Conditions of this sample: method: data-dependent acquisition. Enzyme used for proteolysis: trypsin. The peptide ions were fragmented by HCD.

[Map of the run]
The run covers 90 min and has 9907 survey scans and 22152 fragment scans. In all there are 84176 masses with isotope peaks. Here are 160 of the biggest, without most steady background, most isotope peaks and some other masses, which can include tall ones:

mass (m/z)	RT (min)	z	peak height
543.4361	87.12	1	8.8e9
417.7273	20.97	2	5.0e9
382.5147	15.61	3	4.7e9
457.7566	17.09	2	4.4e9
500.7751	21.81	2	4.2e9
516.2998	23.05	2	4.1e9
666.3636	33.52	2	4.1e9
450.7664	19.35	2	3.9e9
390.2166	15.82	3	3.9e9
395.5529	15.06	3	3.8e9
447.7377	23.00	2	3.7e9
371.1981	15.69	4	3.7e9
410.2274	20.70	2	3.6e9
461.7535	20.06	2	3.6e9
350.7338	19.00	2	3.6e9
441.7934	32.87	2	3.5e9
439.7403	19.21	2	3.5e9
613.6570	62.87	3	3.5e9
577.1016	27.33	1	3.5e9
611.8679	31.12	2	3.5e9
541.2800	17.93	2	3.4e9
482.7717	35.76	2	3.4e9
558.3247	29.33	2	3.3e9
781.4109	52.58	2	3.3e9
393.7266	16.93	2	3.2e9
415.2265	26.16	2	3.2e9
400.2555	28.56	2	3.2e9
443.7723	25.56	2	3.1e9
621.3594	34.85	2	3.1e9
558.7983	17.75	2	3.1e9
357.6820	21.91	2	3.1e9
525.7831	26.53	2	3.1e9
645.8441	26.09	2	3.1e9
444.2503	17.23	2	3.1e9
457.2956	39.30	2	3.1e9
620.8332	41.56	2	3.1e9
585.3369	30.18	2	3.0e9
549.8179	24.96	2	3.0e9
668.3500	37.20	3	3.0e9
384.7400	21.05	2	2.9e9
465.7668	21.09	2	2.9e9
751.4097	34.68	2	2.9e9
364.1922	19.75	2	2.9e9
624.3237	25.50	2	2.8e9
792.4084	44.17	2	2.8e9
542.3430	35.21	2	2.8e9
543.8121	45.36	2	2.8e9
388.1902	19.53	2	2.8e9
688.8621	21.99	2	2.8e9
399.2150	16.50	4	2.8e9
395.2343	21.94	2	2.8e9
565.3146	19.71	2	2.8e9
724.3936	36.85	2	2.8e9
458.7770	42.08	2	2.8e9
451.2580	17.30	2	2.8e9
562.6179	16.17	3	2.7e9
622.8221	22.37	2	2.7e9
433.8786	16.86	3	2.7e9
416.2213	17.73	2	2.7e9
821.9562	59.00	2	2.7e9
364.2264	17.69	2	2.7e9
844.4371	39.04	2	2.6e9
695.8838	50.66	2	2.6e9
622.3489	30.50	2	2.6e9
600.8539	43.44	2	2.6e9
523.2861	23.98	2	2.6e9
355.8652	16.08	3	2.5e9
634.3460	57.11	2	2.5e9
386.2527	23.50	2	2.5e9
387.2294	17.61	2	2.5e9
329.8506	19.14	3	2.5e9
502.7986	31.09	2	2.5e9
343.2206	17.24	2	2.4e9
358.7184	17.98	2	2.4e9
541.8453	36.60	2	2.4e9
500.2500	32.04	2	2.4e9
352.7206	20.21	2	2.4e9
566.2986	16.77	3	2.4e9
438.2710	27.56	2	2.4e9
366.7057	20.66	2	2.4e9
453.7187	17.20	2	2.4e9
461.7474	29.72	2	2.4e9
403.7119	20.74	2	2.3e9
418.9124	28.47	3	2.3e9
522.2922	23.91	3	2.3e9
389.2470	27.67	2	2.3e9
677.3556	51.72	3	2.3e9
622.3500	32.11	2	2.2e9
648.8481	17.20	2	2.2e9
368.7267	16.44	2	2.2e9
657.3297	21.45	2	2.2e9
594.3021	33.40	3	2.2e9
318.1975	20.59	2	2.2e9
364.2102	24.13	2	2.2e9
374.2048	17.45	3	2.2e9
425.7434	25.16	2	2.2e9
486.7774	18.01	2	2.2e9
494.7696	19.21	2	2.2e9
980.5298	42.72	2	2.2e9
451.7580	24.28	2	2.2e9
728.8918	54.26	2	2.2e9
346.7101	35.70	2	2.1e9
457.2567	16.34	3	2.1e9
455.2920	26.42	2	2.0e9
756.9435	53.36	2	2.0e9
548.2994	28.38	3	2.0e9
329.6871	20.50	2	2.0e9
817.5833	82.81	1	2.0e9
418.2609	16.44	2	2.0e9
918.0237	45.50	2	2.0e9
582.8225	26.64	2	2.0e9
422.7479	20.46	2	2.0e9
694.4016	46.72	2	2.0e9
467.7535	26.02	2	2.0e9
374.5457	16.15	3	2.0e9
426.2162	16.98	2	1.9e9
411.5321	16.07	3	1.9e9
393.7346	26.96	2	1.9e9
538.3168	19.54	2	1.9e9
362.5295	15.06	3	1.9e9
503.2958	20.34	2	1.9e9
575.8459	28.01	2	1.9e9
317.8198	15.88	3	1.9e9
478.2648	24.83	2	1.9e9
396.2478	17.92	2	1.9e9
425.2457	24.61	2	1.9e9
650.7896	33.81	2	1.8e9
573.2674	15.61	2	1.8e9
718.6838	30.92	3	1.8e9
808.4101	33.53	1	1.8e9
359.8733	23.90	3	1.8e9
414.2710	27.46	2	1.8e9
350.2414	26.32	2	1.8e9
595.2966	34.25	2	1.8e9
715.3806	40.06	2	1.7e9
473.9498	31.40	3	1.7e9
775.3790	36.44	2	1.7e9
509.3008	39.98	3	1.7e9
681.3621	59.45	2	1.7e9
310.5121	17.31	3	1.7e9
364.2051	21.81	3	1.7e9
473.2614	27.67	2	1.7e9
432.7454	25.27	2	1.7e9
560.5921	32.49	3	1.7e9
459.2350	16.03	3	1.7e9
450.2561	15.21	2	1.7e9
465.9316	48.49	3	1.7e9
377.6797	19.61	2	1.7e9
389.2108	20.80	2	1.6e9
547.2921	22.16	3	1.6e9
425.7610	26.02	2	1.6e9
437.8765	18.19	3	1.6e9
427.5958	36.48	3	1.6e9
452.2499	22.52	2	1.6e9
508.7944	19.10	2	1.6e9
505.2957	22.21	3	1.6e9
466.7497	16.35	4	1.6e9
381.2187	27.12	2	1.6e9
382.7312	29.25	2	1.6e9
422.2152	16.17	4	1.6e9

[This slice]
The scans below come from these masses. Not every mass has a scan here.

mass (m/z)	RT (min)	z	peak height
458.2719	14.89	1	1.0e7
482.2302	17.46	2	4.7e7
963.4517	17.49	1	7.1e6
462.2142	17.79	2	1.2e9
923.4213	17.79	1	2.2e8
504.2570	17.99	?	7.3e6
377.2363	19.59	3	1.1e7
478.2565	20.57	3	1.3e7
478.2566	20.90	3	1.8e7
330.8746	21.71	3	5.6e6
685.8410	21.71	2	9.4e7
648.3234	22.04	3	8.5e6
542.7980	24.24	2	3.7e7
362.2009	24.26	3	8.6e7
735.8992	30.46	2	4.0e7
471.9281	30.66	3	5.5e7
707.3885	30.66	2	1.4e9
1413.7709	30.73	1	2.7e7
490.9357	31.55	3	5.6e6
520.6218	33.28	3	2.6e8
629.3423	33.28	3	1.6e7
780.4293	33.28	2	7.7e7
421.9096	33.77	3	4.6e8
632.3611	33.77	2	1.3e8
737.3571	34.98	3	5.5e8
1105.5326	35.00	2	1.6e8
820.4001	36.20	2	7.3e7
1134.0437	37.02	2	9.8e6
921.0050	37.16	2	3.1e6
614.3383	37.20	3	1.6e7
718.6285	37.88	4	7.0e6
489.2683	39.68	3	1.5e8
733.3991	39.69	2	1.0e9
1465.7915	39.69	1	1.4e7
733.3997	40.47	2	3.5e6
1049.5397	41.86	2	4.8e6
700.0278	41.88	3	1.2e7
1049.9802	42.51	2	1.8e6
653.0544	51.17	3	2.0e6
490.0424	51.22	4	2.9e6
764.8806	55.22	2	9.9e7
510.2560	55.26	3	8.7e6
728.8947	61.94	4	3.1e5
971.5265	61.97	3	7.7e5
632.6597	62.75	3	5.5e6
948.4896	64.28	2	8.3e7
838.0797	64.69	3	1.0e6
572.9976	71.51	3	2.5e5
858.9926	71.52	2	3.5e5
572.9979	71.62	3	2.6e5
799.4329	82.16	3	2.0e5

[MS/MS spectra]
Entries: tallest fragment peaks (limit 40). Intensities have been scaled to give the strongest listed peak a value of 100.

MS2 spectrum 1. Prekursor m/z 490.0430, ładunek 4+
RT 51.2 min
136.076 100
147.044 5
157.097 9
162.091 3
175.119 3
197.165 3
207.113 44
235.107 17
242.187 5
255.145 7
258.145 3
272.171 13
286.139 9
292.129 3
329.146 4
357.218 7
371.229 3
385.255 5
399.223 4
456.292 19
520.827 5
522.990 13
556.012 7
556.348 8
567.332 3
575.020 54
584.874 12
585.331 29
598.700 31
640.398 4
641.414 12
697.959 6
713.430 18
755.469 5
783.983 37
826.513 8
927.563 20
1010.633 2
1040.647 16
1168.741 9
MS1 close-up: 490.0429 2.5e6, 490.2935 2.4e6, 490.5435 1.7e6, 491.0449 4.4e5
Top hit: YAGVGDIIKITIKEAIPR [99%]
Identified fragments: Y immonium (136.076); y16 3+ (575.020); a2 (207.113); y14 2+ (783.983); y17 3+ (598.700); y5 (585.331); y8 (927.563); y4 (456.292); y6 (713.430); b2 (235.107); y9 (1040.647); y14 3+ (522.990); y2 (272.171); y11 2+ (641.414); y10 2+ (584.874); internal GV (157.097); internal GDI (286.139); y10 (1168.741); y7 (826.513); y15 3+ isotope (556.348); y2-NH3 (255.145); y6 2+ (357.218); y15 3+ (556.012); y12 2+ (697.959); y9 2+ (520.827); y13 2+ (755.469); internal IK (242.187); y3 (385.255); internal GVGD (329.146); internal GDII (399.223); y1 (175.119); b3 (292.129); internal KE (258.145); internal IKE (371.229)

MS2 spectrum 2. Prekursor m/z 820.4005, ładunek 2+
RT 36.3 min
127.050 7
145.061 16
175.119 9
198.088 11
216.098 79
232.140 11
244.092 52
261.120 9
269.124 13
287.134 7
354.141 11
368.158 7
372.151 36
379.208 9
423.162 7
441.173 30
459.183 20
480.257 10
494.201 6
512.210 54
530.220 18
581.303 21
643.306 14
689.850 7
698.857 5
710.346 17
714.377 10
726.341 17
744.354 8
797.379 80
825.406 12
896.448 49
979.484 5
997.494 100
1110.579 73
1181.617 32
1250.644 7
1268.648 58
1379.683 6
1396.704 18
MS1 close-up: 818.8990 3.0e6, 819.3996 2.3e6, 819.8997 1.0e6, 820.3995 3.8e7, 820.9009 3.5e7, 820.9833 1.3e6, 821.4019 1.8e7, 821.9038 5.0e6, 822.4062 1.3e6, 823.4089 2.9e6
Top hit: (+57.02)-DAQSALTVSETTFGR [65%] / D(+57.02)AQSALTVSETTFGR [5%]
Same sequence; the site is what is uncertain.
Identified fragments under the best match: y9 (997.494); y7 (797.379); a2 (216.098); y10 (1110.579); y12 (1268.648); b5-H2O (512.210); b2 (244.092); y8 (896.448); b3 (372.151); y11 (1181.617); b4-H2O (441.173); y5 (581.303); b4 (459.183); y13 (1396.704); b5 (530.220); y6 (710.346); b7-H2O (726.341); a1 (145.061); b6 (643.306); internal AQS-H2O (269.124); b8-H2O (825.406); y2 (232.140); b3-H2O (354.141); y4 (480.257); y3 (379.208); y1 (175.119); b7 (744.354); y12-H2O (1250.644); internal AQS (287.134); y13-H2O 2+ (689.850); y13-NH3 (1379.683); y9-H2O (979.484); y13 2+ (698.857)

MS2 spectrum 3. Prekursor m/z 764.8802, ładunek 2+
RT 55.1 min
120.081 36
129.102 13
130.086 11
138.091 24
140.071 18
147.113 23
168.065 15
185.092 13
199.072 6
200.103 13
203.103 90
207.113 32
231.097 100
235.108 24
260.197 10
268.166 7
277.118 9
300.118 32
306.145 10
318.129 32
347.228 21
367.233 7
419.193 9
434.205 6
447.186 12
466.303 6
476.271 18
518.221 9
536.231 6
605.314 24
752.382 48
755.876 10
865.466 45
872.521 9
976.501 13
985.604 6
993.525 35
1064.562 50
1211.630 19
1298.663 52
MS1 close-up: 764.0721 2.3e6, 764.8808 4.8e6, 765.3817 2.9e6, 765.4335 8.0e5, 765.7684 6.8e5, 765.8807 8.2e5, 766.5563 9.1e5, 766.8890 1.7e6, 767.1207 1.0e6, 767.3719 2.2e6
Top hit: TESFAQLFEESLK [99%]
Identified fragments: b2 (231.097); a2 (203.103); y11 (1298.663); y9 (1064.562); y6 (752.382); y7 (865.466); F immonium (120.081); y8 (993.525); internal SF-CO (207.113); b3-H2O (300.118); b3 (318.129); internal SF (235.108); y5 (605.314); y1 (147.113); y3 (347.228); y10 (1211.630); y4 (476.271); y8-NH3 (976.501); internal AQ (200.103); y1-H2O (129.102); b4-H2O (447.186); y1-NH3 (130.086); prec-H2O 2+ (755.876); internal SFA (306.145); y2 (260.197); internal FE (277.118); b5-H2O (518.221); b5 (536.231); internal SFAQ (434.205)

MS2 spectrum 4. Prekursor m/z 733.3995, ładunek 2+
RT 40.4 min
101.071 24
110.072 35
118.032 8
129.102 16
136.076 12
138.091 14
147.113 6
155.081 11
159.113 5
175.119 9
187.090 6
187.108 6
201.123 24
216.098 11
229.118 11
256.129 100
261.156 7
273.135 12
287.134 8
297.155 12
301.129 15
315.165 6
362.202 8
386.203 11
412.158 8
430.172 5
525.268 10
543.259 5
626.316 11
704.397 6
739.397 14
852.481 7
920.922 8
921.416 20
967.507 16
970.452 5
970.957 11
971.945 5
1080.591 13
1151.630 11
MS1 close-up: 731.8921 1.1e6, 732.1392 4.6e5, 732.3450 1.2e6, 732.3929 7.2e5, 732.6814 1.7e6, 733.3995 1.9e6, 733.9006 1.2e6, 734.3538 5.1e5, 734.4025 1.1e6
Top hit: VSQALDILTYTNK [99%]
Identified fragments: Q immonium (101.071); y8 (967.507); y1-H2O (129.102); y6 (739.397); y9 (1080.591); Y immonium (136.076); b3-H2O (297.155); y10 (1151.630); y5 (626.316); b4 (386.203); y4 (525.268); y3 (362.202); internal SQA (287.134); y7 (852.481); y2 (261.156); b2 (187.108); b3 (315.165); y1 (147.113); a2 (159.113)

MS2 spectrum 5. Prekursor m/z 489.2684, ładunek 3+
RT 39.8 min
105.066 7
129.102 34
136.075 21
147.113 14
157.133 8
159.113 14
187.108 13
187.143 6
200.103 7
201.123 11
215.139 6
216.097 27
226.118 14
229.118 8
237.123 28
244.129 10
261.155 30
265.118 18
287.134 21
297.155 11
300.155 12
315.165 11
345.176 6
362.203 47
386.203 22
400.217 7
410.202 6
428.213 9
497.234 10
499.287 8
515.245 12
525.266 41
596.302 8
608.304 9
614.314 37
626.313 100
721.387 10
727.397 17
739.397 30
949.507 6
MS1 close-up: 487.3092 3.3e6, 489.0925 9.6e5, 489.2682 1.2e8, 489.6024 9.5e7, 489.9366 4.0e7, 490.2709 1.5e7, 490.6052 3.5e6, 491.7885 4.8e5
Same neutral mass as scan 4, in a different charge state. Recurring here: scan 4's b3, b4, y1, y2, y3, y4, y5 and y6.
Top hit: VSQALDILTYTNK [99%]
Identified fragments: y5 (626.313); y3 (362.203); y4 (525.266); b6 (614.314); y1-H2O (129.102); y2 (261.155); y6 (739.397); internal TY-CO (237.123); internal SQ (216.097); b4 (386.203); Y immonium (136.075); internal SQA (287.134); internal TY (265.118); b7 (727.397); a2 (159.113); y1 (147.113); b2 (187.108); internal ALD (300.155); b3 (315.165); internal LD-CO (201.123); b3-H2O (297.155); y2-NH3 (244.129); y6-H2O (721.387); internal QALD (428.213); y5-H2O (608.304); internal LD (229.118); b5 (499.287); b6-H2O (596.302); internal SQAL (400.217); internal QA (200.103); y8-H2O (949.507); y3-NH3 (345.176); internal LT (215.139); internal LT-CO (187.143)

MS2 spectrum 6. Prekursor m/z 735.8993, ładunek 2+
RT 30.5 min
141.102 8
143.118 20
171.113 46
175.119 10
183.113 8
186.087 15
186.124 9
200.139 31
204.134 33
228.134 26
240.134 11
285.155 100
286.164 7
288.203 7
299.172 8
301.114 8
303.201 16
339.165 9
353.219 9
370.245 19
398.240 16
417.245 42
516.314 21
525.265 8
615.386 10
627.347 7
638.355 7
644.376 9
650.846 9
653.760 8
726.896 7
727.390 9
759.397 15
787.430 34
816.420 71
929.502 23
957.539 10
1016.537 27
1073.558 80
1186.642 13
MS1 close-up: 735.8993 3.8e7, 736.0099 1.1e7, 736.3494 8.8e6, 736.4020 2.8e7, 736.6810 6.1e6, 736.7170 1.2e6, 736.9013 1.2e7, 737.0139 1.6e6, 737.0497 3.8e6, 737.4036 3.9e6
Top hit: unassigned

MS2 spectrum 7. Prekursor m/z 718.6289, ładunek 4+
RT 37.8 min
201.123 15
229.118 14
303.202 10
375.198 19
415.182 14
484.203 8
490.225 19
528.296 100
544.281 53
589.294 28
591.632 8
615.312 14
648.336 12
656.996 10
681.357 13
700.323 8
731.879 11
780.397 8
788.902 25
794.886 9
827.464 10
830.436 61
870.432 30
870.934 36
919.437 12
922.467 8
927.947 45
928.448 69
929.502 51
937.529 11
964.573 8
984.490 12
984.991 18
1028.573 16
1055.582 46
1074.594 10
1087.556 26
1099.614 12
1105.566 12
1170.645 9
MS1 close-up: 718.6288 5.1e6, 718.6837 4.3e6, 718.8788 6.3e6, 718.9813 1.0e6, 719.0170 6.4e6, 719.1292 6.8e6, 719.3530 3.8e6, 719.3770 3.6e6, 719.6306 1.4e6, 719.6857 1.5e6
Top hit: PLHTLRADIDYNTSEAHTTYGVIGVK [45%] / PLHTLRADIDYNTSEAHTTYGVLGVK [45%]
The sequence fits with Ile and with Leu.
Identified fragments under the best match: y17 2+ isotope (928.448); y17 2+ (927.947); y16 2+ isotope (870.934); y16 2+ (870.432); y15 2+ (788.902); y18 2+ isotope (984.991); internal ADID (415.182); y13 2+ (681.357); y18 2+ (984.490); b11 2+ (648.336); y17-NH3 2+ (919.437); y9 (937.529); y14 2+ (731.879); y3 (303.202); y10 (1074.594)

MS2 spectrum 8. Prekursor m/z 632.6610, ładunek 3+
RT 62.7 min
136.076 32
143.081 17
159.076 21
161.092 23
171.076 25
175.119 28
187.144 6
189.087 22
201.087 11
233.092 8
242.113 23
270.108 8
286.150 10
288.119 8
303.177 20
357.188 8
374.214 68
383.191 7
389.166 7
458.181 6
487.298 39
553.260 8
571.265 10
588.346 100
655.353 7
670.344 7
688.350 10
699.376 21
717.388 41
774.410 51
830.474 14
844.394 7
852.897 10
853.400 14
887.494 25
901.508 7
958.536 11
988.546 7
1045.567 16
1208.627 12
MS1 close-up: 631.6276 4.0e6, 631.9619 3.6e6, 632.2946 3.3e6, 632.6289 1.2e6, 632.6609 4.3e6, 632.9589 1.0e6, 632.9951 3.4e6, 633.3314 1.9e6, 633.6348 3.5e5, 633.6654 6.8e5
Top hit: STAESIVYSALE(+57.02)TLAQR [35%]
Identified fragments: y5 (588.346); y3 (374.214); y6 (774.410); y4 (487.298); Y immonium (136.076); y1 (175.119); b2-H2O (171.076); y7 (887.494); b3-H2O (242.113); a2 (161.092); b2 (189.087); internal SA (159.076); y2 (303.177); y9 (1045.567); y10 (1208.627); y8 (958.536); internal AE (201.087); y2-NH3 (286.150); b7 (688.350); internal E(+57.02)T (288.119); y3-NH3 (357.188); internal E(+57.02)T-H2O (270.108); b7-H2O (670.344); b4 (389.166)

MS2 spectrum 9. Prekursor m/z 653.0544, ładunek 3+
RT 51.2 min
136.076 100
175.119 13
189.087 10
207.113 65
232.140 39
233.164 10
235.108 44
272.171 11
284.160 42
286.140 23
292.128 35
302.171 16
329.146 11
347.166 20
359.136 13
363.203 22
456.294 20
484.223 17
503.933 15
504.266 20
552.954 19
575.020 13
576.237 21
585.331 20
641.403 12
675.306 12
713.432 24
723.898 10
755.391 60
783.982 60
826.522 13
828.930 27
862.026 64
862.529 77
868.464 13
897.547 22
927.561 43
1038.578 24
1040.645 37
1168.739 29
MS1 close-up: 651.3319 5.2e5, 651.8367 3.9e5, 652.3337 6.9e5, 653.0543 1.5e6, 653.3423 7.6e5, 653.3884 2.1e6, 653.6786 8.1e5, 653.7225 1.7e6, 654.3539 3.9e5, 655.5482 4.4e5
The same neutral mass as scan 1, in a different charge state and at about the same time. The peaks in common include that scan's y4, y5, y6, y8, y9, y10, y14 2+ and y16 3+.
Top hit: YAGVGDIIKITIKEAIPR [99%]
Identified fragments: Y immonium (136.076); y16 2+ isotope (862.529); a2 (207.113); y16 2+ (862.026); y14 2+ (783.982); b2 (235.108); y8 (927.561); y9 (1040.645); b3 (292.128); y10 (1168.739); y6 (713.432); internal GDI (286.140); y17 2+ (897.547); y4 (456.294); y5 (585.331); y1 (175.119); y16 3+ (575.020); y2 (272.171); internal GVGD (329.146)

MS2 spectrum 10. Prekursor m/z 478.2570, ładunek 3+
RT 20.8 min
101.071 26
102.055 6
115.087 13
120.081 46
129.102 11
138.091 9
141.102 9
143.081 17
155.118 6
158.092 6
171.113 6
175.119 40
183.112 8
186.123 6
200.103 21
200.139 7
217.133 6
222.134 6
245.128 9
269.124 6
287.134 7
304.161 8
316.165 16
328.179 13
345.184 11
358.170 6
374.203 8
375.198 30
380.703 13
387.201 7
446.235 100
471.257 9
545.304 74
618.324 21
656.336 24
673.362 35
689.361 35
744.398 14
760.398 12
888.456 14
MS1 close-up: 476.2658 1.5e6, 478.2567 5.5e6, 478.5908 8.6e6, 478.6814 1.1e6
Top hit: (+57.02)-KSTPFAAQVAAER [65%] / K(+57.02)STPFAAQVAAER [25%]
Same sequence; the site is what is uncertain.
Identified fragments under the best match: y4 (446.235); y5 (545.304); F immonium (120.081); y1 (175.119); b6 (689.361); y6 (673.362); y3 (375.198); Q immonium (101.071); y6-NH3 (656.336); internal AQ (200.103); b5 (618.324); internal AA (143.081); internal PFA (316.165); b8 (888.456); y7 (744.398); internal AA-CO (115.087); b7 2+ (380.703); y6-H2O 2+ (328.179); b7 (760.398); b6 2+ (345.184); b4 (471.257); internal PF (245.128); b3 (374.203); y2 (304.161); y2-NH3 (287.134); internal PFAA (387.201); y3-NH3 (358.170); b1 (186.123); y1-NH3 (158.092); internal VA (171.113); internal PF-CO (217.133); E immonium (102.055)

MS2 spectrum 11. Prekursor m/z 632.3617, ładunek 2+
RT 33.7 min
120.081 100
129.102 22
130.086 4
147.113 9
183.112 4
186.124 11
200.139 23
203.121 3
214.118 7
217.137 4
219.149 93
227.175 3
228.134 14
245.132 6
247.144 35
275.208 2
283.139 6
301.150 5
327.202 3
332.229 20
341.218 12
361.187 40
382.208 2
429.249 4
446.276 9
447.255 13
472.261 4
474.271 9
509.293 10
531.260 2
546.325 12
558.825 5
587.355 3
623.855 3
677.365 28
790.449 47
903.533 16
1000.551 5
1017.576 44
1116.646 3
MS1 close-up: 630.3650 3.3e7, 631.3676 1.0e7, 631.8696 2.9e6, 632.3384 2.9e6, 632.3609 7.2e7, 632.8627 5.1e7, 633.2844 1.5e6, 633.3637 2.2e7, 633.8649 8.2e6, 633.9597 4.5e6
Top hit: FVNILMVDGKK [99%]
Identified fragments: F immonium (120.081); a2 (219.149); y7 (790.449); y9 (1017.576); b3 (361.187); b2 (247.144); y6 (677.365); internal NI-CO (200.139); y1-H2O (129.102); y3 (332.229); y8 (903.533); internal NI (228.134); y4 (447.255); y5 (546.325); internal NIL (341.218); internal GK (186.124); y9 2+ (509.293); y1 (147.113); a4 (446.276); b4 (474.271); internal VN (214.118); internal LM (245.132); internal DGK (301.150); y10 2+ (558.825); y9-NH3 (1000.551); internal LM-CO (217.137); internal NILM (472.261); y4-H2O (429.249); y1-NH3 (130.086); b5 (587.355); internal VNI (327.202); y10 (1116.646); internal IL (227.175); y2 (275.208)

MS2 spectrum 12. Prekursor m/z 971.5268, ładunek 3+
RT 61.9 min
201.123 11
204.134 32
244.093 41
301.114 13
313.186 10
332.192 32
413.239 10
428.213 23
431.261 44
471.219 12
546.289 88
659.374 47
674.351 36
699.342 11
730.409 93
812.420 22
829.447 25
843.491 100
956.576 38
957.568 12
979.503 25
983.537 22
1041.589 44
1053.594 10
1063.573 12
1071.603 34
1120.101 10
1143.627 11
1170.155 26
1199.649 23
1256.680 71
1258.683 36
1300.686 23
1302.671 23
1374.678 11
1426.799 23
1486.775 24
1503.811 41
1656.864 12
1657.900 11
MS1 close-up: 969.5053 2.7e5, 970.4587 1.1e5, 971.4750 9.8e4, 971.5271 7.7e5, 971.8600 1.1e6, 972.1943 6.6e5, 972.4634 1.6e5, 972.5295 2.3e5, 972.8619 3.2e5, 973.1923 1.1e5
Top hit: ALQDFVIDKIDDLK(+42.01)GQDIIALDVQGK [90%]
Identified fragments: y8 (843.491); y7 (730.409); y5 (546.289); y12 (1256.680); y6 (659.374); y4 (431.261); internal QD (244.093); y9 (956.576); b6 (674.351); b11 (1258.683); y10 (1071.603); y2 (204.134); y3 (332.192); b13 (1486.775); y13 (1426.799); y11 (1199.649); y23 2+ (1300.686); b4 (428.213); internal GQD (301.114); b14 (1656.864); y19 2+ (1063.573); internal K(+42.01)GQD (471.219); b10 (1143.627); y20 2+ (1120.101); b3 (313.186); y8-H2O 2+ (413.239); y10-H2O (1053.594)

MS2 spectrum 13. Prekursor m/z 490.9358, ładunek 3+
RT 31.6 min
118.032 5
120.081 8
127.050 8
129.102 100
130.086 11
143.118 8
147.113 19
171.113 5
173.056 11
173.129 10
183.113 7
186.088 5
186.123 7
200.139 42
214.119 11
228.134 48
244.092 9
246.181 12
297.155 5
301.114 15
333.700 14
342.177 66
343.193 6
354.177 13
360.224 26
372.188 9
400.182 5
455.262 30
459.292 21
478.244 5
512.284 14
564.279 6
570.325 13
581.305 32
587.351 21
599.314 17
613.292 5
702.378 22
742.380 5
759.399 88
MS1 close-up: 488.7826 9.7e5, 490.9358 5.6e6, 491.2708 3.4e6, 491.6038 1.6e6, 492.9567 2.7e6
Top hit: (+57.02)-VANLGSLGDQVNVK [75%]
Identified fragments: a1 (129.102); y7 (759.399); b3 (342.177); b2 (228.134); a2 (200.139); b6-H2O (581.305); b4 (455.262); y3 (360.224); y6 (702.378); y4 (459.292); y5 (587.351); y1 (147.113); b6 (599.314); internal GDQ (301.114); b5 (512.284); y5-NH3 (570.325); y2 (246.181); internal GD (173.056); y1-NH3 (130.086); internal VN (214.119); internal DQ (244.092); internal NLGS (372.188); internal LG-CO (143.118); internal VN-CO (186.123); internal GDQV (400.182); y7-NH3 (742.380); internal AN (186.088); internal LG (171.113)

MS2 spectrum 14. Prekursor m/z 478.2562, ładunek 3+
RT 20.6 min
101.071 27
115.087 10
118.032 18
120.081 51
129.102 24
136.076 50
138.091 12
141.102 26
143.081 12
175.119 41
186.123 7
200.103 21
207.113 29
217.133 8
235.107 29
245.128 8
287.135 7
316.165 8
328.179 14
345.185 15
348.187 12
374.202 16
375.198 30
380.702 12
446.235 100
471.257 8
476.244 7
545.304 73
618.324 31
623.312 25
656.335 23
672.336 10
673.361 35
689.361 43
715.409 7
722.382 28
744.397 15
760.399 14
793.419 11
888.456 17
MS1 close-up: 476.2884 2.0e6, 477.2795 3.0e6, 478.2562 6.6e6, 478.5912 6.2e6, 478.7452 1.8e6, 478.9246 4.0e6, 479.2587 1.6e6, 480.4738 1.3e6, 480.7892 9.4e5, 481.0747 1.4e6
Top hit: (+57.02)-KSTPFAAQVAAER [50%] / K(+57.02)STPFAAQVAAER [35%]
Same sequence; the site is what is uncertain.
Identified fragments under the best match: y4 (446.235); y5 (545.304); F immonium (120.081); b6 (689.361); y1 (175.119); y6 (673.361); b5 (618.324); y3 (375.198); Q immonium (101.071); y6-NH3 (656.335); internal AQ (200.103); b8 (888.456); b3 (374.202); y7 (744.397); b6 2+ (345.185); y6-H2O 2+ (328.179); b7 (760.399); b7 2+ (380.702); internal AA (143.081); b6-NH3 (672.336); internal AA-CO (115.087); internal PF-CO (217.133); b4 (471.257); internal PFA (316.165); internal PF (245.128); b1 (186.123); y2-NH3 (287.135)

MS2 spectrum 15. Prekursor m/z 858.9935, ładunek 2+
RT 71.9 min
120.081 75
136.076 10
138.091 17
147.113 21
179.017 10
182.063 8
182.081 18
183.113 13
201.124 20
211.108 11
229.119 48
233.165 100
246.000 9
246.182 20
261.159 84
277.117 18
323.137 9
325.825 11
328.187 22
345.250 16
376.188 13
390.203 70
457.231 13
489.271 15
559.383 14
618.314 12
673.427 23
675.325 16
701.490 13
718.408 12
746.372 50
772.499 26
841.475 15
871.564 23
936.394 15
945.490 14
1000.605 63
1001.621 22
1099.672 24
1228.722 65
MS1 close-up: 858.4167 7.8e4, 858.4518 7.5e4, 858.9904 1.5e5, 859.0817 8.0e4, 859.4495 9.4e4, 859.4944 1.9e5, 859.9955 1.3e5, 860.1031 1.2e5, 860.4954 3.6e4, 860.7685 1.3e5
Top hit: LFEVEVEVVNTLVVK [99%]
Identified fragments: a2 (233.165); b2 (261.159); F immonium (120.081); b3 (390.203); y11 (1228.722); y9 (1000.605); internal EV (229.119); y7 (772.499); y10 (1099.672); y8 (871.564); y6 (673.427); internal VEV (328.187); y1 (147.113); y2 (246.182); internal EV-CO (201.124); internal FE (277.117); y3 (345.250); b4 (489.271); b8 (945.490); y5 (559.383); internal EVEV (457.231); internal FEV (376.188); b5 (618.314); internal EV-H2O (211.108)

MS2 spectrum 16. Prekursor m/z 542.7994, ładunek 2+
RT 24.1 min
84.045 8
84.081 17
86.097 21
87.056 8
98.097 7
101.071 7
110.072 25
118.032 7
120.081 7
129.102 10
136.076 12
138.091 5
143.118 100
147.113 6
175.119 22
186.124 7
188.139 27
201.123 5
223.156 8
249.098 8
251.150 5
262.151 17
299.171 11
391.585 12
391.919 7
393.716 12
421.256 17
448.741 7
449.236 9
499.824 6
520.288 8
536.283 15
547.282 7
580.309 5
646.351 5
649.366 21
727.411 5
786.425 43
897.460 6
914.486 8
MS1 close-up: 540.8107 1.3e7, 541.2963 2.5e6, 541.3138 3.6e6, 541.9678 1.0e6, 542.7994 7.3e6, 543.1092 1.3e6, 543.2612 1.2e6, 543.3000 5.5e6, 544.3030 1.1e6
Top hit: (+57.02)-LQHIDFVR [85%]
Identified fragments: a1 (143.118); y6 (786.425); H immonium (110.072); y1 (175.119); L/I immonium (86.097); y5 (649.366); y3 (421.256); y4 (536.283); y6 2+ (393.716); b2 (299.171); y7-NH3 2+ (449.236); y7 (914.486); internal HI-CO (223.156); Q-NH3 immonium (84.045); Q immonium (101.071); y7-H2O 2+ (448.741); F immonium (120.081); y7-NH3 (897.460); internal HI (251.150)

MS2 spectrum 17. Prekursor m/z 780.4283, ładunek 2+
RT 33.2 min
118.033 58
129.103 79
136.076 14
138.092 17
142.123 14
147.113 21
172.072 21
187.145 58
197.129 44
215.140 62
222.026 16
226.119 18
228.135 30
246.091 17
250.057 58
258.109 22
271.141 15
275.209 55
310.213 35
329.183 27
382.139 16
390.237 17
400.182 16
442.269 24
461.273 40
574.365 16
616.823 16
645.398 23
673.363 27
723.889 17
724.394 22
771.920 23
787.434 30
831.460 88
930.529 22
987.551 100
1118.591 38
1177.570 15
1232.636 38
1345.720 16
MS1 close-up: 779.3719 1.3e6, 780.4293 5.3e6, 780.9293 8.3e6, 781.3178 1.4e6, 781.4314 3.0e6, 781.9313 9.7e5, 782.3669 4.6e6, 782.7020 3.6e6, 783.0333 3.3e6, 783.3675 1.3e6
Top hit: ITLNMGVGEAIADKK [99%]
Identified fragments: y10 (987.551); y8 (831.460); y1-H2O (129.103); b2 (215.140); a2 (187.145); y2 (275.209); b2-H2O (197.129); y4 (461.273); y11 (1118.591); y12 (1232.636); b3-H2O (310.213); internal LN (228.135); internal TLN (329.183); y13 2+ (673.363); b4 (442.269); y6 (645.398); prec-NH3 2+ (771.920); y9 (930.529); y14 2+ isotope (724.394); internal GEA (258.109); y1 (147.113); y3 (390.237); internal NM (246.091); y14 2+ (723.889); y12 2+ (616.823); y13 (1345.720)

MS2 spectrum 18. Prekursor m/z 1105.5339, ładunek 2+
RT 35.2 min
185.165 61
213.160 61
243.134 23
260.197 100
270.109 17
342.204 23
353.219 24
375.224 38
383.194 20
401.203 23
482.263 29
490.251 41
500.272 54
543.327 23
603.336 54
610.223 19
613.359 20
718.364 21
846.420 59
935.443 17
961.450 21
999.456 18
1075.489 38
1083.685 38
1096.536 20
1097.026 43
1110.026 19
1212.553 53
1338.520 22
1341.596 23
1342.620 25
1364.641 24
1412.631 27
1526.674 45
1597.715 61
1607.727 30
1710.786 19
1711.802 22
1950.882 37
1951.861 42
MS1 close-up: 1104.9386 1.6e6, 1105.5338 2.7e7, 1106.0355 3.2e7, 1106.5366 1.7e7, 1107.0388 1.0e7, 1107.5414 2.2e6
Top hit: VLESAIANAEHNDGADIDDLK [99%]
Identified fragments: y2 (260.197); y15 (1597.715); a2 (185.165); b2 (213.160); y8 (846.420); y5 (603.336); b5 (500.272); y11 (1212.553); y14 (1526.674); prec-NH3 2+ (1097.026); y4 (490.251); y3 (375.224); y10 (1075.489); b19 (1950.882); b16 (1607.727); b5-H2O (482.263); y13 (1412.631); b13 (1364.641); internal LE (243.134); y12 (1341.596); internal LESA (401.203); b3 (342.204); y16 isotope (1711.802); y6 (718.364); y9 (961.450); b6 (613.359); prec-H2O 2+ (1096.536); y16 (1710.786); y19 2+ (999.456)

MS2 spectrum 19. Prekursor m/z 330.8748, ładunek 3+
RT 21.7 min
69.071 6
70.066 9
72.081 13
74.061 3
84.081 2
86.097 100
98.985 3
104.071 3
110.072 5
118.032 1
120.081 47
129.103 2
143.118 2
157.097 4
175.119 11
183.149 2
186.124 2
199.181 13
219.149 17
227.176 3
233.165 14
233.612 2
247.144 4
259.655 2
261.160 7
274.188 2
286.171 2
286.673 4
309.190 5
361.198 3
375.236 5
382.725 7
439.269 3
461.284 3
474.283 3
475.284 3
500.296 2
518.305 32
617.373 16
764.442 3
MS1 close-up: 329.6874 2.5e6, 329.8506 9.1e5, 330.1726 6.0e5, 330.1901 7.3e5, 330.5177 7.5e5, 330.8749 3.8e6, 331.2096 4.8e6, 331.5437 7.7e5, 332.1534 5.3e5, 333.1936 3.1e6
Top hit: ILFVGTK(+57.02)R [75%]
Identified fragments: L/I immonium (86.097); F immonium (120.081); y4 (518.305); internal FV-CO (219.149); y5 (617.373); internal LF-CO (233.165); V immonium (72.081); a2 (199.181); y1 (175.119); y6 2+ (382.725); internal LF (261.160); y5 2+ (309.190); internal FV (247.144); internal VG (157.097); T immonium (74.061); y6 (764.442); b2 (227.176); y3 (461.284); y7 2+ (439.269); internal VG-CO (129.103); y4-H2O (500.296); y4 2+ (259.655)

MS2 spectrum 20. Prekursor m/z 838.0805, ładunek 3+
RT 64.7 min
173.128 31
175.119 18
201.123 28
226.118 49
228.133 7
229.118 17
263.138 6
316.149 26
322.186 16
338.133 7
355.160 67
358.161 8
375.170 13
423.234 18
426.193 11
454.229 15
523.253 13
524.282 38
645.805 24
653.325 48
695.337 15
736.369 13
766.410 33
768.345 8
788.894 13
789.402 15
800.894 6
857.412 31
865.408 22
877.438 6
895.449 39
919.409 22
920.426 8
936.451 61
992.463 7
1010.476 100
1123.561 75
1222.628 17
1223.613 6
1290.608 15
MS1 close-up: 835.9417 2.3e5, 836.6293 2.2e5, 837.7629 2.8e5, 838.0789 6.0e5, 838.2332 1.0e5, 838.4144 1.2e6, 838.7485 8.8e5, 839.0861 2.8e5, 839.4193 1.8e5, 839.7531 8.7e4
Top hit: YVLM(+15.99)NVEAPQEVIDELETTFR [99%]
Identified fragments: y8 (1010.476); y9 (1123.561); internal PQE (355.160); b8 (936.451); internal PQ (226.118); y5 (653.325); y7 (895.449); y4 (524.282); y6 (766.410); internal VE-CO (201.123); b7 (865.408); y1 (175.119); y3 (423.234); internal VE (229.118); y10 (1222.628); y2 (322.186); y13 2+ isotope (789.402); b11 (1290.608); internal PQEV (454.229); internal LM(+15.99)N (375.170); b6 (736.369); y13 2+ (788.894); b4 (523.253); internal IDE (358.161); y8-H2O (992.463); y7-H2O (877.438); b2 (263.138)

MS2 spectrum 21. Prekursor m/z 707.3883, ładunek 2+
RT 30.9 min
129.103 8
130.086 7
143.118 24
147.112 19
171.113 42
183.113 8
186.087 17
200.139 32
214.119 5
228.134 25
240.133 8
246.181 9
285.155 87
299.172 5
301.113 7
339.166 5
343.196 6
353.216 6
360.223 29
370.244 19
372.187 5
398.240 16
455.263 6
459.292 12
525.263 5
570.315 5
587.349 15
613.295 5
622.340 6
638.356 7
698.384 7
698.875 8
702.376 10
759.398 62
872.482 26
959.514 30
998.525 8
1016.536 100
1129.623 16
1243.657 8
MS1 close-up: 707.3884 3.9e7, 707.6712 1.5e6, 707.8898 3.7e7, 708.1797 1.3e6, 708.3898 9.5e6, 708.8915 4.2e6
Top hit: VANLGSLGDQVNVK [99%]
Identified fragments: y10 (1016.536); b3 (285.155); y7 (759.398); b2 (171.113); internal NL-CO (200.139); y9 (959.514); y3 (360.223); y8 (872.482); internal NL (228.134); a2 (143.118); y1 (147.112); a4 (370.244); internal AN (186.087); y11 (1129.623); b4 (398.240); y5 (587.349); y4 (459.292); y6 (702.376); y2 (246.181); prec-NH3 2+ (698.875); y10-H2O (998.525); y1-H2O (129.103); y12 (1243.657); prec-H2O 2+ (698.384); b7-NH3 (638.356); internal GDQ (301.113); y1-NH3 (130.086); y12 2+ (622.340); y3-NH3 (343.196); b5 (455.263); internal NLGS (372.187); b6-NH3 (525.263); internal ANL (299.172); internal VN (214.119)

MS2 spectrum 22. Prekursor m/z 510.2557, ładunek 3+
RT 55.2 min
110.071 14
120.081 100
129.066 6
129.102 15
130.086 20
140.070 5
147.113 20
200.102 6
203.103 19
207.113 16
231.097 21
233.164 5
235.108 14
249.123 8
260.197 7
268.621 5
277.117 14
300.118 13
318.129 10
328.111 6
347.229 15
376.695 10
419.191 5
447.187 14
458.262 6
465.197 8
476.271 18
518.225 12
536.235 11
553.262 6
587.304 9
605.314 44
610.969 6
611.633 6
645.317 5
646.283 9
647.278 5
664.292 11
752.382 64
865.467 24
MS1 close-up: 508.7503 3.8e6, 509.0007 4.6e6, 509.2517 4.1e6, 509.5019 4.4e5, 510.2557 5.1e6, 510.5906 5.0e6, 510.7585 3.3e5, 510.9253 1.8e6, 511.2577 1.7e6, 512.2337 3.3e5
Same neutral mass as scan 3, at another charge and at about the same time. Recurring here: scan 3's b5, y1, y2, y3, y4, y5, y6 and y7.
Top hit: TESFAQLFEESLK [99%]
Identified fragments: F immonium (120.081); y6 (752.382); y5 (605.314); y7 (865.467); b2 (231.097); y1 (147.113); y1-NH3 (130.086); a2 (203.103); y4 (476.271); internal SF-CO (207.113); y3 (347.229); y1-H2O (129.102); internal FE (277.117); b4-H2O (447.187); internal SF (235.108); b3-H2O (300.118); b5-H2O (518.225); b5 (536.235); b6 (664.292); b3 (318.129); y6 2+ (376.695); y5-H2O (587.304); b6-H2O (646.283); internal FE-CO (249.123); b4 (465.197); y2 (260.197); internal AQ (200.102); y4-H2O (458.262)

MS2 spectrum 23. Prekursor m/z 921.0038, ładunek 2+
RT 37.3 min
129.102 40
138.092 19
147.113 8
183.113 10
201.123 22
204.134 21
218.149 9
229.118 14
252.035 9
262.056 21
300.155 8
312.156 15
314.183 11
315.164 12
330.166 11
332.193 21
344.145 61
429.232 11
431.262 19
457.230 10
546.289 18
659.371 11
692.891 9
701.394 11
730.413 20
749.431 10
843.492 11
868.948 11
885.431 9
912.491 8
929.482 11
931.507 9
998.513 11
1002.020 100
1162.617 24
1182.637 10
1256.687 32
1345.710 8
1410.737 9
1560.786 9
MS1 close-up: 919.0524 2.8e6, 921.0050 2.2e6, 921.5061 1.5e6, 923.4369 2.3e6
Compared with scan 12, this peptide measures about 1071.57 Da lighter. The peaks in common include scan 12's y2, y3, y4, y5, y6, y7, y8 and y12.
Top hit: IDDLKGQDIIALDVQGK [99%]
Identified fragments: b3 (344.145); y1-H2O (129.102); y12 (1256.687); a2 (201.123); y2 (204.134); y3 (332.193); y7 (730.413); y4 (431.262); y5 (546.289); b2 (229.118); y3-NH3 (315.164); y3-H2O (314.183); y6 (659.371); y8 (843.492); a4 (429.232); b9 (998.513); b4 (457.230); b11 (1182.637); y14 2+ (749.431); y13 2+ (692.891); b13 (1410.737); b8 (885.431); y1 (147.113); prec-NH3 2+ (912.491); internal ALD (300.155)

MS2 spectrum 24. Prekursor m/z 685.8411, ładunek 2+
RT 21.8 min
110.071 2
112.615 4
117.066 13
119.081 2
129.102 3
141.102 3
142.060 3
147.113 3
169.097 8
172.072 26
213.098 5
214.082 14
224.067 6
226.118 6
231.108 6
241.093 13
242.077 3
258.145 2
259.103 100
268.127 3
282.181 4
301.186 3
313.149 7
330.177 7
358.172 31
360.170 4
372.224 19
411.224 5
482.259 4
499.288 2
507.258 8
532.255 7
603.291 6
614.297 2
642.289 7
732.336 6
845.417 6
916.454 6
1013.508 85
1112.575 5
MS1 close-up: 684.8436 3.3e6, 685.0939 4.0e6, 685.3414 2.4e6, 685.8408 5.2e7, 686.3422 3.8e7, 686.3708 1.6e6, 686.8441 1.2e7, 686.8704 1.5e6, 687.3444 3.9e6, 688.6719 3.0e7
Top hit: (+57.02)-SNVPALEAC(+57.02)PQK [70%]
Identified fragments: b2 (259.103); y9 (1013.508); b3 (358.172); y3 (372.224); a1 (117.066); b2-H2O (241.093); y9 2+ (507.258); internal PA (169.097); y4 (532.255); a3 (330.177); internal PALEAC(+57.02) (642.289); a2 (231.108); y7 (845.417); y5 (603.291); internal PQ (226.118); y8 (916.454); y6 (732.336); internal PALE (411.224); y10 (1112.575); internal PALEA (482.259); internal PAL (282.181); y1 (147.113); internal PA-CO (141.102); b2-NH3 (242.077); y1-H2O (129.102); y2-NH3 (258.145)

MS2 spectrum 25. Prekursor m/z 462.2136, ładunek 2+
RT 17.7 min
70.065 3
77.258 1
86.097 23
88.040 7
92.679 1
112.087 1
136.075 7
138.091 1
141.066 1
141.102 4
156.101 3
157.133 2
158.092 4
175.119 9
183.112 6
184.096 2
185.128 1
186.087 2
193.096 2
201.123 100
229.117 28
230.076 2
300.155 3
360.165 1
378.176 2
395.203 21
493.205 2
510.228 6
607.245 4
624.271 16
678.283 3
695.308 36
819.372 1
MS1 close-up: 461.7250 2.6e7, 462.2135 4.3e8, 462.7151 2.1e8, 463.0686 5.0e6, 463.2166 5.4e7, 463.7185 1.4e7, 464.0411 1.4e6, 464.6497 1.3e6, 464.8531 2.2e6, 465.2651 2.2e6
Top hit: DLANDGYR [99%]
Identified fragments: a2 (201.123); y6 (695.308); b2 (229.117); L/I immonium (86.097); y3 (395.203); y5 (624.271); y1 (175.119); Y immonium (136.075); a1 (88.040); y4 (510.228); y5-NH3 (607.245); y1-NH3 (158.092); y6-NH3 (678.283); b3 (300.155); internal AN (186.087); internal ND (230.076); y3-NH3 (378.176); internal LA-CO (157.133); y4-NH3 (493.205); R-NH3 immonium (112.087); internal LA (185.128)

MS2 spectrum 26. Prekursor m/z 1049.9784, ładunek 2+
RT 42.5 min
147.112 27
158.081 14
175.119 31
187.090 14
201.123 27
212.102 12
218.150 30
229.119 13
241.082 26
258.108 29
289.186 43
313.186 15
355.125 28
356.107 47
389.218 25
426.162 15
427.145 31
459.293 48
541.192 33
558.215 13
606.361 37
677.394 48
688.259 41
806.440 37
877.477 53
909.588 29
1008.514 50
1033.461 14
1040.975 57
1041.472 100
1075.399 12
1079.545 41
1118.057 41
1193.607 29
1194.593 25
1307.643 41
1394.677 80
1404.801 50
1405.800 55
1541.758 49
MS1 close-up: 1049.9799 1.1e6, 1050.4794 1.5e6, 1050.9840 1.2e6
Top hit: QEDANFSNNAMAEAFK(+42.01)AAK [90%]
Identified fragments: prec-NH3 2+ (1041.472); y13 (1394.677); prec-H2O 2+ (1040.975); y8 (877.477); y9 (1008.514); y14 (1541.758); y4 (459.293); y6 (677.394); b3-NH3 (356.107); y3 (289.186); y10 (1079.545); b6-NH3 (688.259); y12 (1307.643); y5 (606.361); y7 (806.440); b5-NH3 (541.192); b4-NH3 (427.145); y2 (218.150); b2 (258.108); y11 (1193.607); b3-H2O (355.125); y2-NH3 (201.123); y1 (147.112); b2-NH3 (241.082); internal AFK(+42.01) (389.218); b4-H2O (426.162); internal K(+42.01)AA (313.186); b5 (558.215)

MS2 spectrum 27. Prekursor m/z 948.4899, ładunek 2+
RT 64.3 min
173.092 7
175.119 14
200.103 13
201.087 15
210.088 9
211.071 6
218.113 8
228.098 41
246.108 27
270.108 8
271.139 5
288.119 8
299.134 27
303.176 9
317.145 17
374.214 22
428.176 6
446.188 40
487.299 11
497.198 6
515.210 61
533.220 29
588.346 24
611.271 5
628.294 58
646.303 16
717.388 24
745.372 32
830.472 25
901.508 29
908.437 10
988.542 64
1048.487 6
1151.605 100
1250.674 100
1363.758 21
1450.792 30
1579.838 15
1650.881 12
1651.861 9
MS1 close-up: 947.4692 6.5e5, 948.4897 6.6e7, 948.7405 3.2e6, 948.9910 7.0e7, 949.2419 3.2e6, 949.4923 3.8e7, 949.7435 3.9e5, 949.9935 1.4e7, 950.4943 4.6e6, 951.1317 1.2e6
Top hit: (+57.02)-STAESIVYSALETLAQR [75%]
Identified fragments: y10 (1151.605); y11 (1250.674); y9 (988.542); b5-H2O (515.210); b6-H2O (628.294); b2-H2O (228.098); b4 (446.188); b7 (745.372); y13 (1450.792); b5 (533.220); y8 (901.508); b3-H2O (299.134); b2 (246.108); y7 (830.472); y5 (588.346); y6 (717.388); y3 (374.214); y12 (1363.758); b3 (317.145); b6 (646.303); y14 (1579.838); internal AE (201.087); y1 (175.119); internal AQ (200.103); y15 (1650.881); y4 (487.299); b8 (908.437); y2 (303.176); a2 (218.113); internal AES (288.119); internal AES-H2O (270.108); internal TA (173.092); b4-H2O (428.176); b10-H2O (1048.487)

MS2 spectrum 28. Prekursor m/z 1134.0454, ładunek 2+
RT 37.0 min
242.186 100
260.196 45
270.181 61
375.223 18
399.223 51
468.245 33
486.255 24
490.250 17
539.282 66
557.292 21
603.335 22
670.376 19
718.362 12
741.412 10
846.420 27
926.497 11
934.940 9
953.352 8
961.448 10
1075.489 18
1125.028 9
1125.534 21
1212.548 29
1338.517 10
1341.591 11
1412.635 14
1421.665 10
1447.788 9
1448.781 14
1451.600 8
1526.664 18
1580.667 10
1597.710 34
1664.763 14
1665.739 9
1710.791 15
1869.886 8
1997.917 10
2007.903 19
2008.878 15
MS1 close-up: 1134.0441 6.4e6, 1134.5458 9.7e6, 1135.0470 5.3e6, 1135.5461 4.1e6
Against scan 18, the neutral mass is about 57.02 Da heavier. Recurring here: scan 18's y9, y10, y11, y12, y13, y14, y15 and y16. Moved by the same mass: scan 18's b2 to 270.181, b3 to 399.223, b5 to 557.292, b6 to 670.376, b13 to 1421.665.
Top hit: (+57.02)-VLESAIANAEHNDGADIDDLK [75%]
Identified fragments: a2 (242.186); b5-H2O (539.282); b2 (270.181); b3 (399.223); y2 (260.196); y15 (1597.710); b4-H2O (468.245); y11 (1212.548); y8 (846.420); b4 (486.255); y5 (603.335); b5 (557.292); prec-NH3 2+ (1125.534); b19 (2007.903); b6 (670.376); y3 (375.223); y10 (1075.489); y14 (1526.664); y4 (490.250); y16 (1710.791); b16 (1664.763); y13 (1412.635); y6 (718.362); y12 (1341.591); b9 (926.497); b7 (741.412); y19 (1997.917); y9 (961.448); b13 (1421.665); y18 2+ (934.940); prec-H2O 2+ (1125.028)

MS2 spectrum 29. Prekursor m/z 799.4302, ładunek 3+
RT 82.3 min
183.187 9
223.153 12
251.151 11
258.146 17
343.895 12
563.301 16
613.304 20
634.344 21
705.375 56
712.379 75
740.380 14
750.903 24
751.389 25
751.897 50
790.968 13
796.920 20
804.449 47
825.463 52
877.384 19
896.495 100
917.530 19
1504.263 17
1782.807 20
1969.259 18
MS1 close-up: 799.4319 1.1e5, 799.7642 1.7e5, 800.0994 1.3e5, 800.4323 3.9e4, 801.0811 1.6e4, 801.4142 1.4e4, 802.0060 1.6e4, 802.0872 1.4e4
Top hit: HIYAQVIAPNGSEVLVAASTVEK [90%]
Identified fragments: b8 (896.495); b6 (712.379); y7 (705.375); b7 (825.463); y8 (804.449); y15 2+ (750.903); y6 (634.344); b5 (613.304); b15 2+ (796.920); y9 (917.530); y2-H2O (258.146); y5 (563.301); b14 2+ (740.380); a2 (223.153); b2 (251.151)

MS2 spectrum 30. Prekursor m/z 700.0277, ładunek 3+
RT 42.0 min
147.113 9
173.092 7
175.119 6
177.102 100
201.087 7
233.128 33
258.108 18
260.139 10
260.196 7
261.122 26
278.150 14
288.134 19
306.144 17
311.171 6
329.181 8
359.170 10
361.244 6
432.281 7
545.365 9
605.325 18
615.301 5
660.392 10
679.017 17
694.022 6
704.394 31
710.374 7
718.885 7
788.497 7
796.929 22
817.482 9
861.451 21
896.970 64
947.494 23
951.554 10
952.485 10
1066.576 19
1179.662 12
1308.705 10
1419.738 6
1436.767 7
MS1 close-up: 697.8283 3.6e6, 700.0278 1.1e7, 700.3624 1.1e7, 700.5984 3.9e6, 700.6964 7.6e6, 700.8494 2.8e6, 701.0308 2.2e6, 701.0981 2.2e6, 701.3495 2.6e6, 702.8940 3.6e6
Top hit: (+57.02)-FTAEGVQEIDYKDIATLK [85%]
Identified fragments: a1 (177.102); y16 2+ (896.970); y17 2+ (947.494); y14 2+ (796.929); y15 2+ (861.451); y9 (1066.576); b2-H2O (288.134); internal QE (258.108); b2 (306.144); a2 (278.150); y10 (1179.662); b3-H2O (359.170); y8 (951.554); y11 (1308.705); y6 (660.392); y5 (545.365); y1 (147.113); y12-NH3 2+ (710.374); internal AE (201.087); y2 (260.196); internal TA (173.092); y12 (1436.767); y4 (432.281); y12 2+ (718.885); y3 (361.244); prec-H2O 3+ (694.022); y12-NH3 (1419.738)

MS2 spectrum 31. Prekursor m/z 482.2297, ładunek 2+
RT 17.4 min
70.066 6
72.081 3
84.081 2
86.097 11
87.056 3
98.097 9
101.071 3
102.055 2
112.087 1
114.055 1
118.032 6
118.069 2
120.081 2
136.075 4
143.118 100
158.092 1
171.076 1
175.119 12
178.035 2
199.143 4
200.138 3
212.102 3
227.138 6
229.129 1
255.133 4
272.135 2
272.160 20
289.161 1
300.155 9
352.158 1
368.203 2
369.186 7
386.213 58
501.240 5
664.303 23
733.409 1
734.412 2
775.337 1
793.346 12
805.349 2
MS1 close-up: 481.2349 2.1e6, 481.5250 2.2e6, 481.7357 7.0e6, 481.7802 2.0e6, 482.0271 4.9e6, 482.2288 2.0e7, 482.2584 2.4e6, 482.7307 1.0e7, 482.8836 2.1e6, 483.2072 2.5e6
Top hit: (+57.02)-LEYDPNR [90%]
Identified fragments: a1 (143.118); y3 (386.213); y5 (664.303); a2 (272.160); y6 (793.346); y1 (175.119); L/I immonium (86.097); b2 (300.155); y3-NH3 (369.186); P immonium (70.066); y4 (501.240); Y immonium (136.075); N immonium (87.056); internal PN (212.102); E immonium (102.055); y3-H2O (368.203); y2-NH3 (272.135); y6-H2O (775.337); y1-NH3 (158.092); R-NH3 immonium (112.087); y2 (289.161)

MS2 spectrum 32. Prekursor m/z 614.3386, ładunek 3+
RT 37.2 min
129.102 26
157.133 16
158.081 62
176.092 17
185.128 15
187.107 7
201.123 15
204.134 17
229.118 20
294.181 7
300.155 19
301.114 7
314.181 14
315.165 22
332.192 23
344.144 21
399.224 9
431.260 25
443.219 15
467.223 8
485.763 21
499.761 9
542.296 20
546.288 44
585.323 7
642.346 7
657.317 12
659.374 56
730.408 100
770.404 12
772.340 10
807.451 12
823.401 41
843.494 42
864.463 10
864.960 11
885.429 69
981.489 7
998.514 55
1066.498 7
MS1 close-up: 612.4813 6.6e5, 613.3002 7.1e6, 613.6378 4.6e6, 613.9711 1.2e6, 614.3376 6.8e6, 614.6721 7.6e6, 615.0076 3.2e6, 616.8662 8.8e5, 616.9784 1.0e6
The same neutral mass as scan 23, at another charge and at about the same time. Recurring here: that scan's b9, y2, y3, y4, y5, y6, y7 and y8.
Top hit: IDDLKGQDIIALDVQGK [99%]
Identified fragments: y7 (730.408); b8 (885.429); y6 (659.374); b9 (998.514); y5 (546.288); y8 (843.494); y1-H2O (129.102); y4 (431.260); y3 (332.192); y3-NH3 (315.165); b3 (344.144); b2 (229.118); internal ALD (300.155); y2 (204.134); internal IA-CO (157.133); a2 (201.123); b8 2+ (443.219); internal IA (185.128); y3-H2O (314.181); b7 (770.404); y16 2+ isotope (864.960); y16 2+ (864.463); b9 2+ (499.761); internal ALDV (399.224); y2-NH3 (187.107); internal GQD (301.114); b5 (585.323); b9-NH3 (981.489); b6 (642.346)

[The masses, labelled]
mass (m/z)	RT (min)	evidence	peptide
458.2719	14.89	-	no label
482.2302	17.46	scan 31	(+57.02)-LEYDPNR
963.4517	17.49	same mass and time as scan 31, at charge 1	(+57.02)-LEYDPNR
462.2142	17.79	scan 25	DLANDGYR
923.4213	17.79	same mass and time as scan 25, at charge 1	DLANDGYR
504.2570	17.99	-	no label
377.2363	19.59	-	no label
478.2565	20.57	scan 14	(+57.02)-KSTPFAAQVAAER (site uncertain)
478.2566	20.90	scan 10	(+57.02)-KSTPFAAQVAAER (site uncertain)
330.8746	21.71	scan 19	ILFVGTK(+57.02)R (uncertain)
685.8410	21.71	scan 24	(+57.02)-SNVPALEAC(+57.02)PQK (uncertain)
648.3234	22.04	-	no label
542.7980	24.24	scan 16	(+57.02)-LQHIDFVR
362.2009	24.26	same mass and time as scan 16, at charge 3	(+57.02)-LQHIDFVR
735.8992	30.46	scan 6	no label
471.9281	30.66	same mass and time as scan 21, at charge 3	VANLGSLGDQVNVK
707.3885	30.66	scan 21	VANLGSLGDQVNVK
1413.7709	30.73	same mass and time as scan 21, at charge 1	VANLGSLGDQVNVK
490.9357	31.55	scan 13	(+57.02)-VANLGSLGDQVNVK (uncertain)
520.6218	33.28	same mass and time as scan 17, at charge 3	ITLNMGVGEAIADKK
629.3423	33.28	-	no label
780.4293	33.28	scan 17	ITLNMGVGEAIADKK
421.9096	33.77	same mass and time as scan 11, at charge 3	FVNILMVDGKK
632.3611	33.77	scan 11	FVNILMVDGKK
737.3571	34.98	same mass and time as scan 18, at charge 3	VLESAIANAEHNDGADIDDLK
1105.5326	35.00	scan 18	VLESAIANAEHNDGADIDDLK
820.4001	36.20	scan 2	(+57.02)-DAQSALTVSETTFGR (uncertain)
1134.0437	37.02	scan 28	(+57.02)-VLESAIANAEHNDGADIDDLK (uncertain)
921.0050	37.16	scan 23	IDDLKGQDIIALDVQGK
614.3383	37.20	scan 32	IDDLKGQDIIALDVQGK
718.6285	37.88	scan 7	PLHTLRADIDYNTSEAHTTYGVIGVK (I or L uncertain)
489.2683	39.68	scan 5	VSQALDILTYTNK
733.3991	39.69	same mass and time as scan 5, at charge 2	VSQALDILTYTNK
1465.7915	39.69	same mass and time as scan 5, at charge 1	VSQALDILTYTNK
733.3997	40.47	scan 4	VSQALDILTYTNK
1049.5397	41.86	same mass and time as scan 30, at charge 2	(+57.02)-FTAEGVQEIDYKDIATLK
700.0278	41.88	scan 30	(+57.02)-FTAEGVQEIDYKDIATLK
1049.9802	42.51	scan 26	QEDANFSNNAMAEAFK(+42.01)AAK
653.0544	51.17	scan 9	YAGVGDIIKITIKEAIPR
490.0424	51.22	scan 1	YAGVGDIIKITIKEAIPR
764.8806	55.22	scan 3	TESFAQLFEESLK
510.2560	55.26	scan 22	TESFAQLFEESLK
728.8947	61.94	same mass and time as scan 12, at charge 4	ALQDFVIDKIDDLK(+42.01)GQDIIALDVQGK
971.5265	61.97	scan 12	ALQDFVIDKIDDLK(+42.01)GQDIIALDVQGK
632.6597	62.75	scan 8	STAESIVYSALE(+57.02)TLAQR (only a guess)
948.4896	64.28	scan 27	(+57.02)-STAESIVYSALETLAQR (uncertain)
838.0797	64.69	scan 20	YVLM(+15.99)NVEAPQEVIDELETTFR
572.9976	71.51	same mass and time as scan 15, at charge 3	LFEVEVEVVNTLVVK
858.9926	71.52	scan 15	LFEVEVEVVNTLVVK
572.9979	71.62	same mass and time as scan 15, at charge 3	LFEVEVEVVNTLVVK
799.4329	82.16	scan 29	HIYAQVIAPNGSEVLVAASTVEK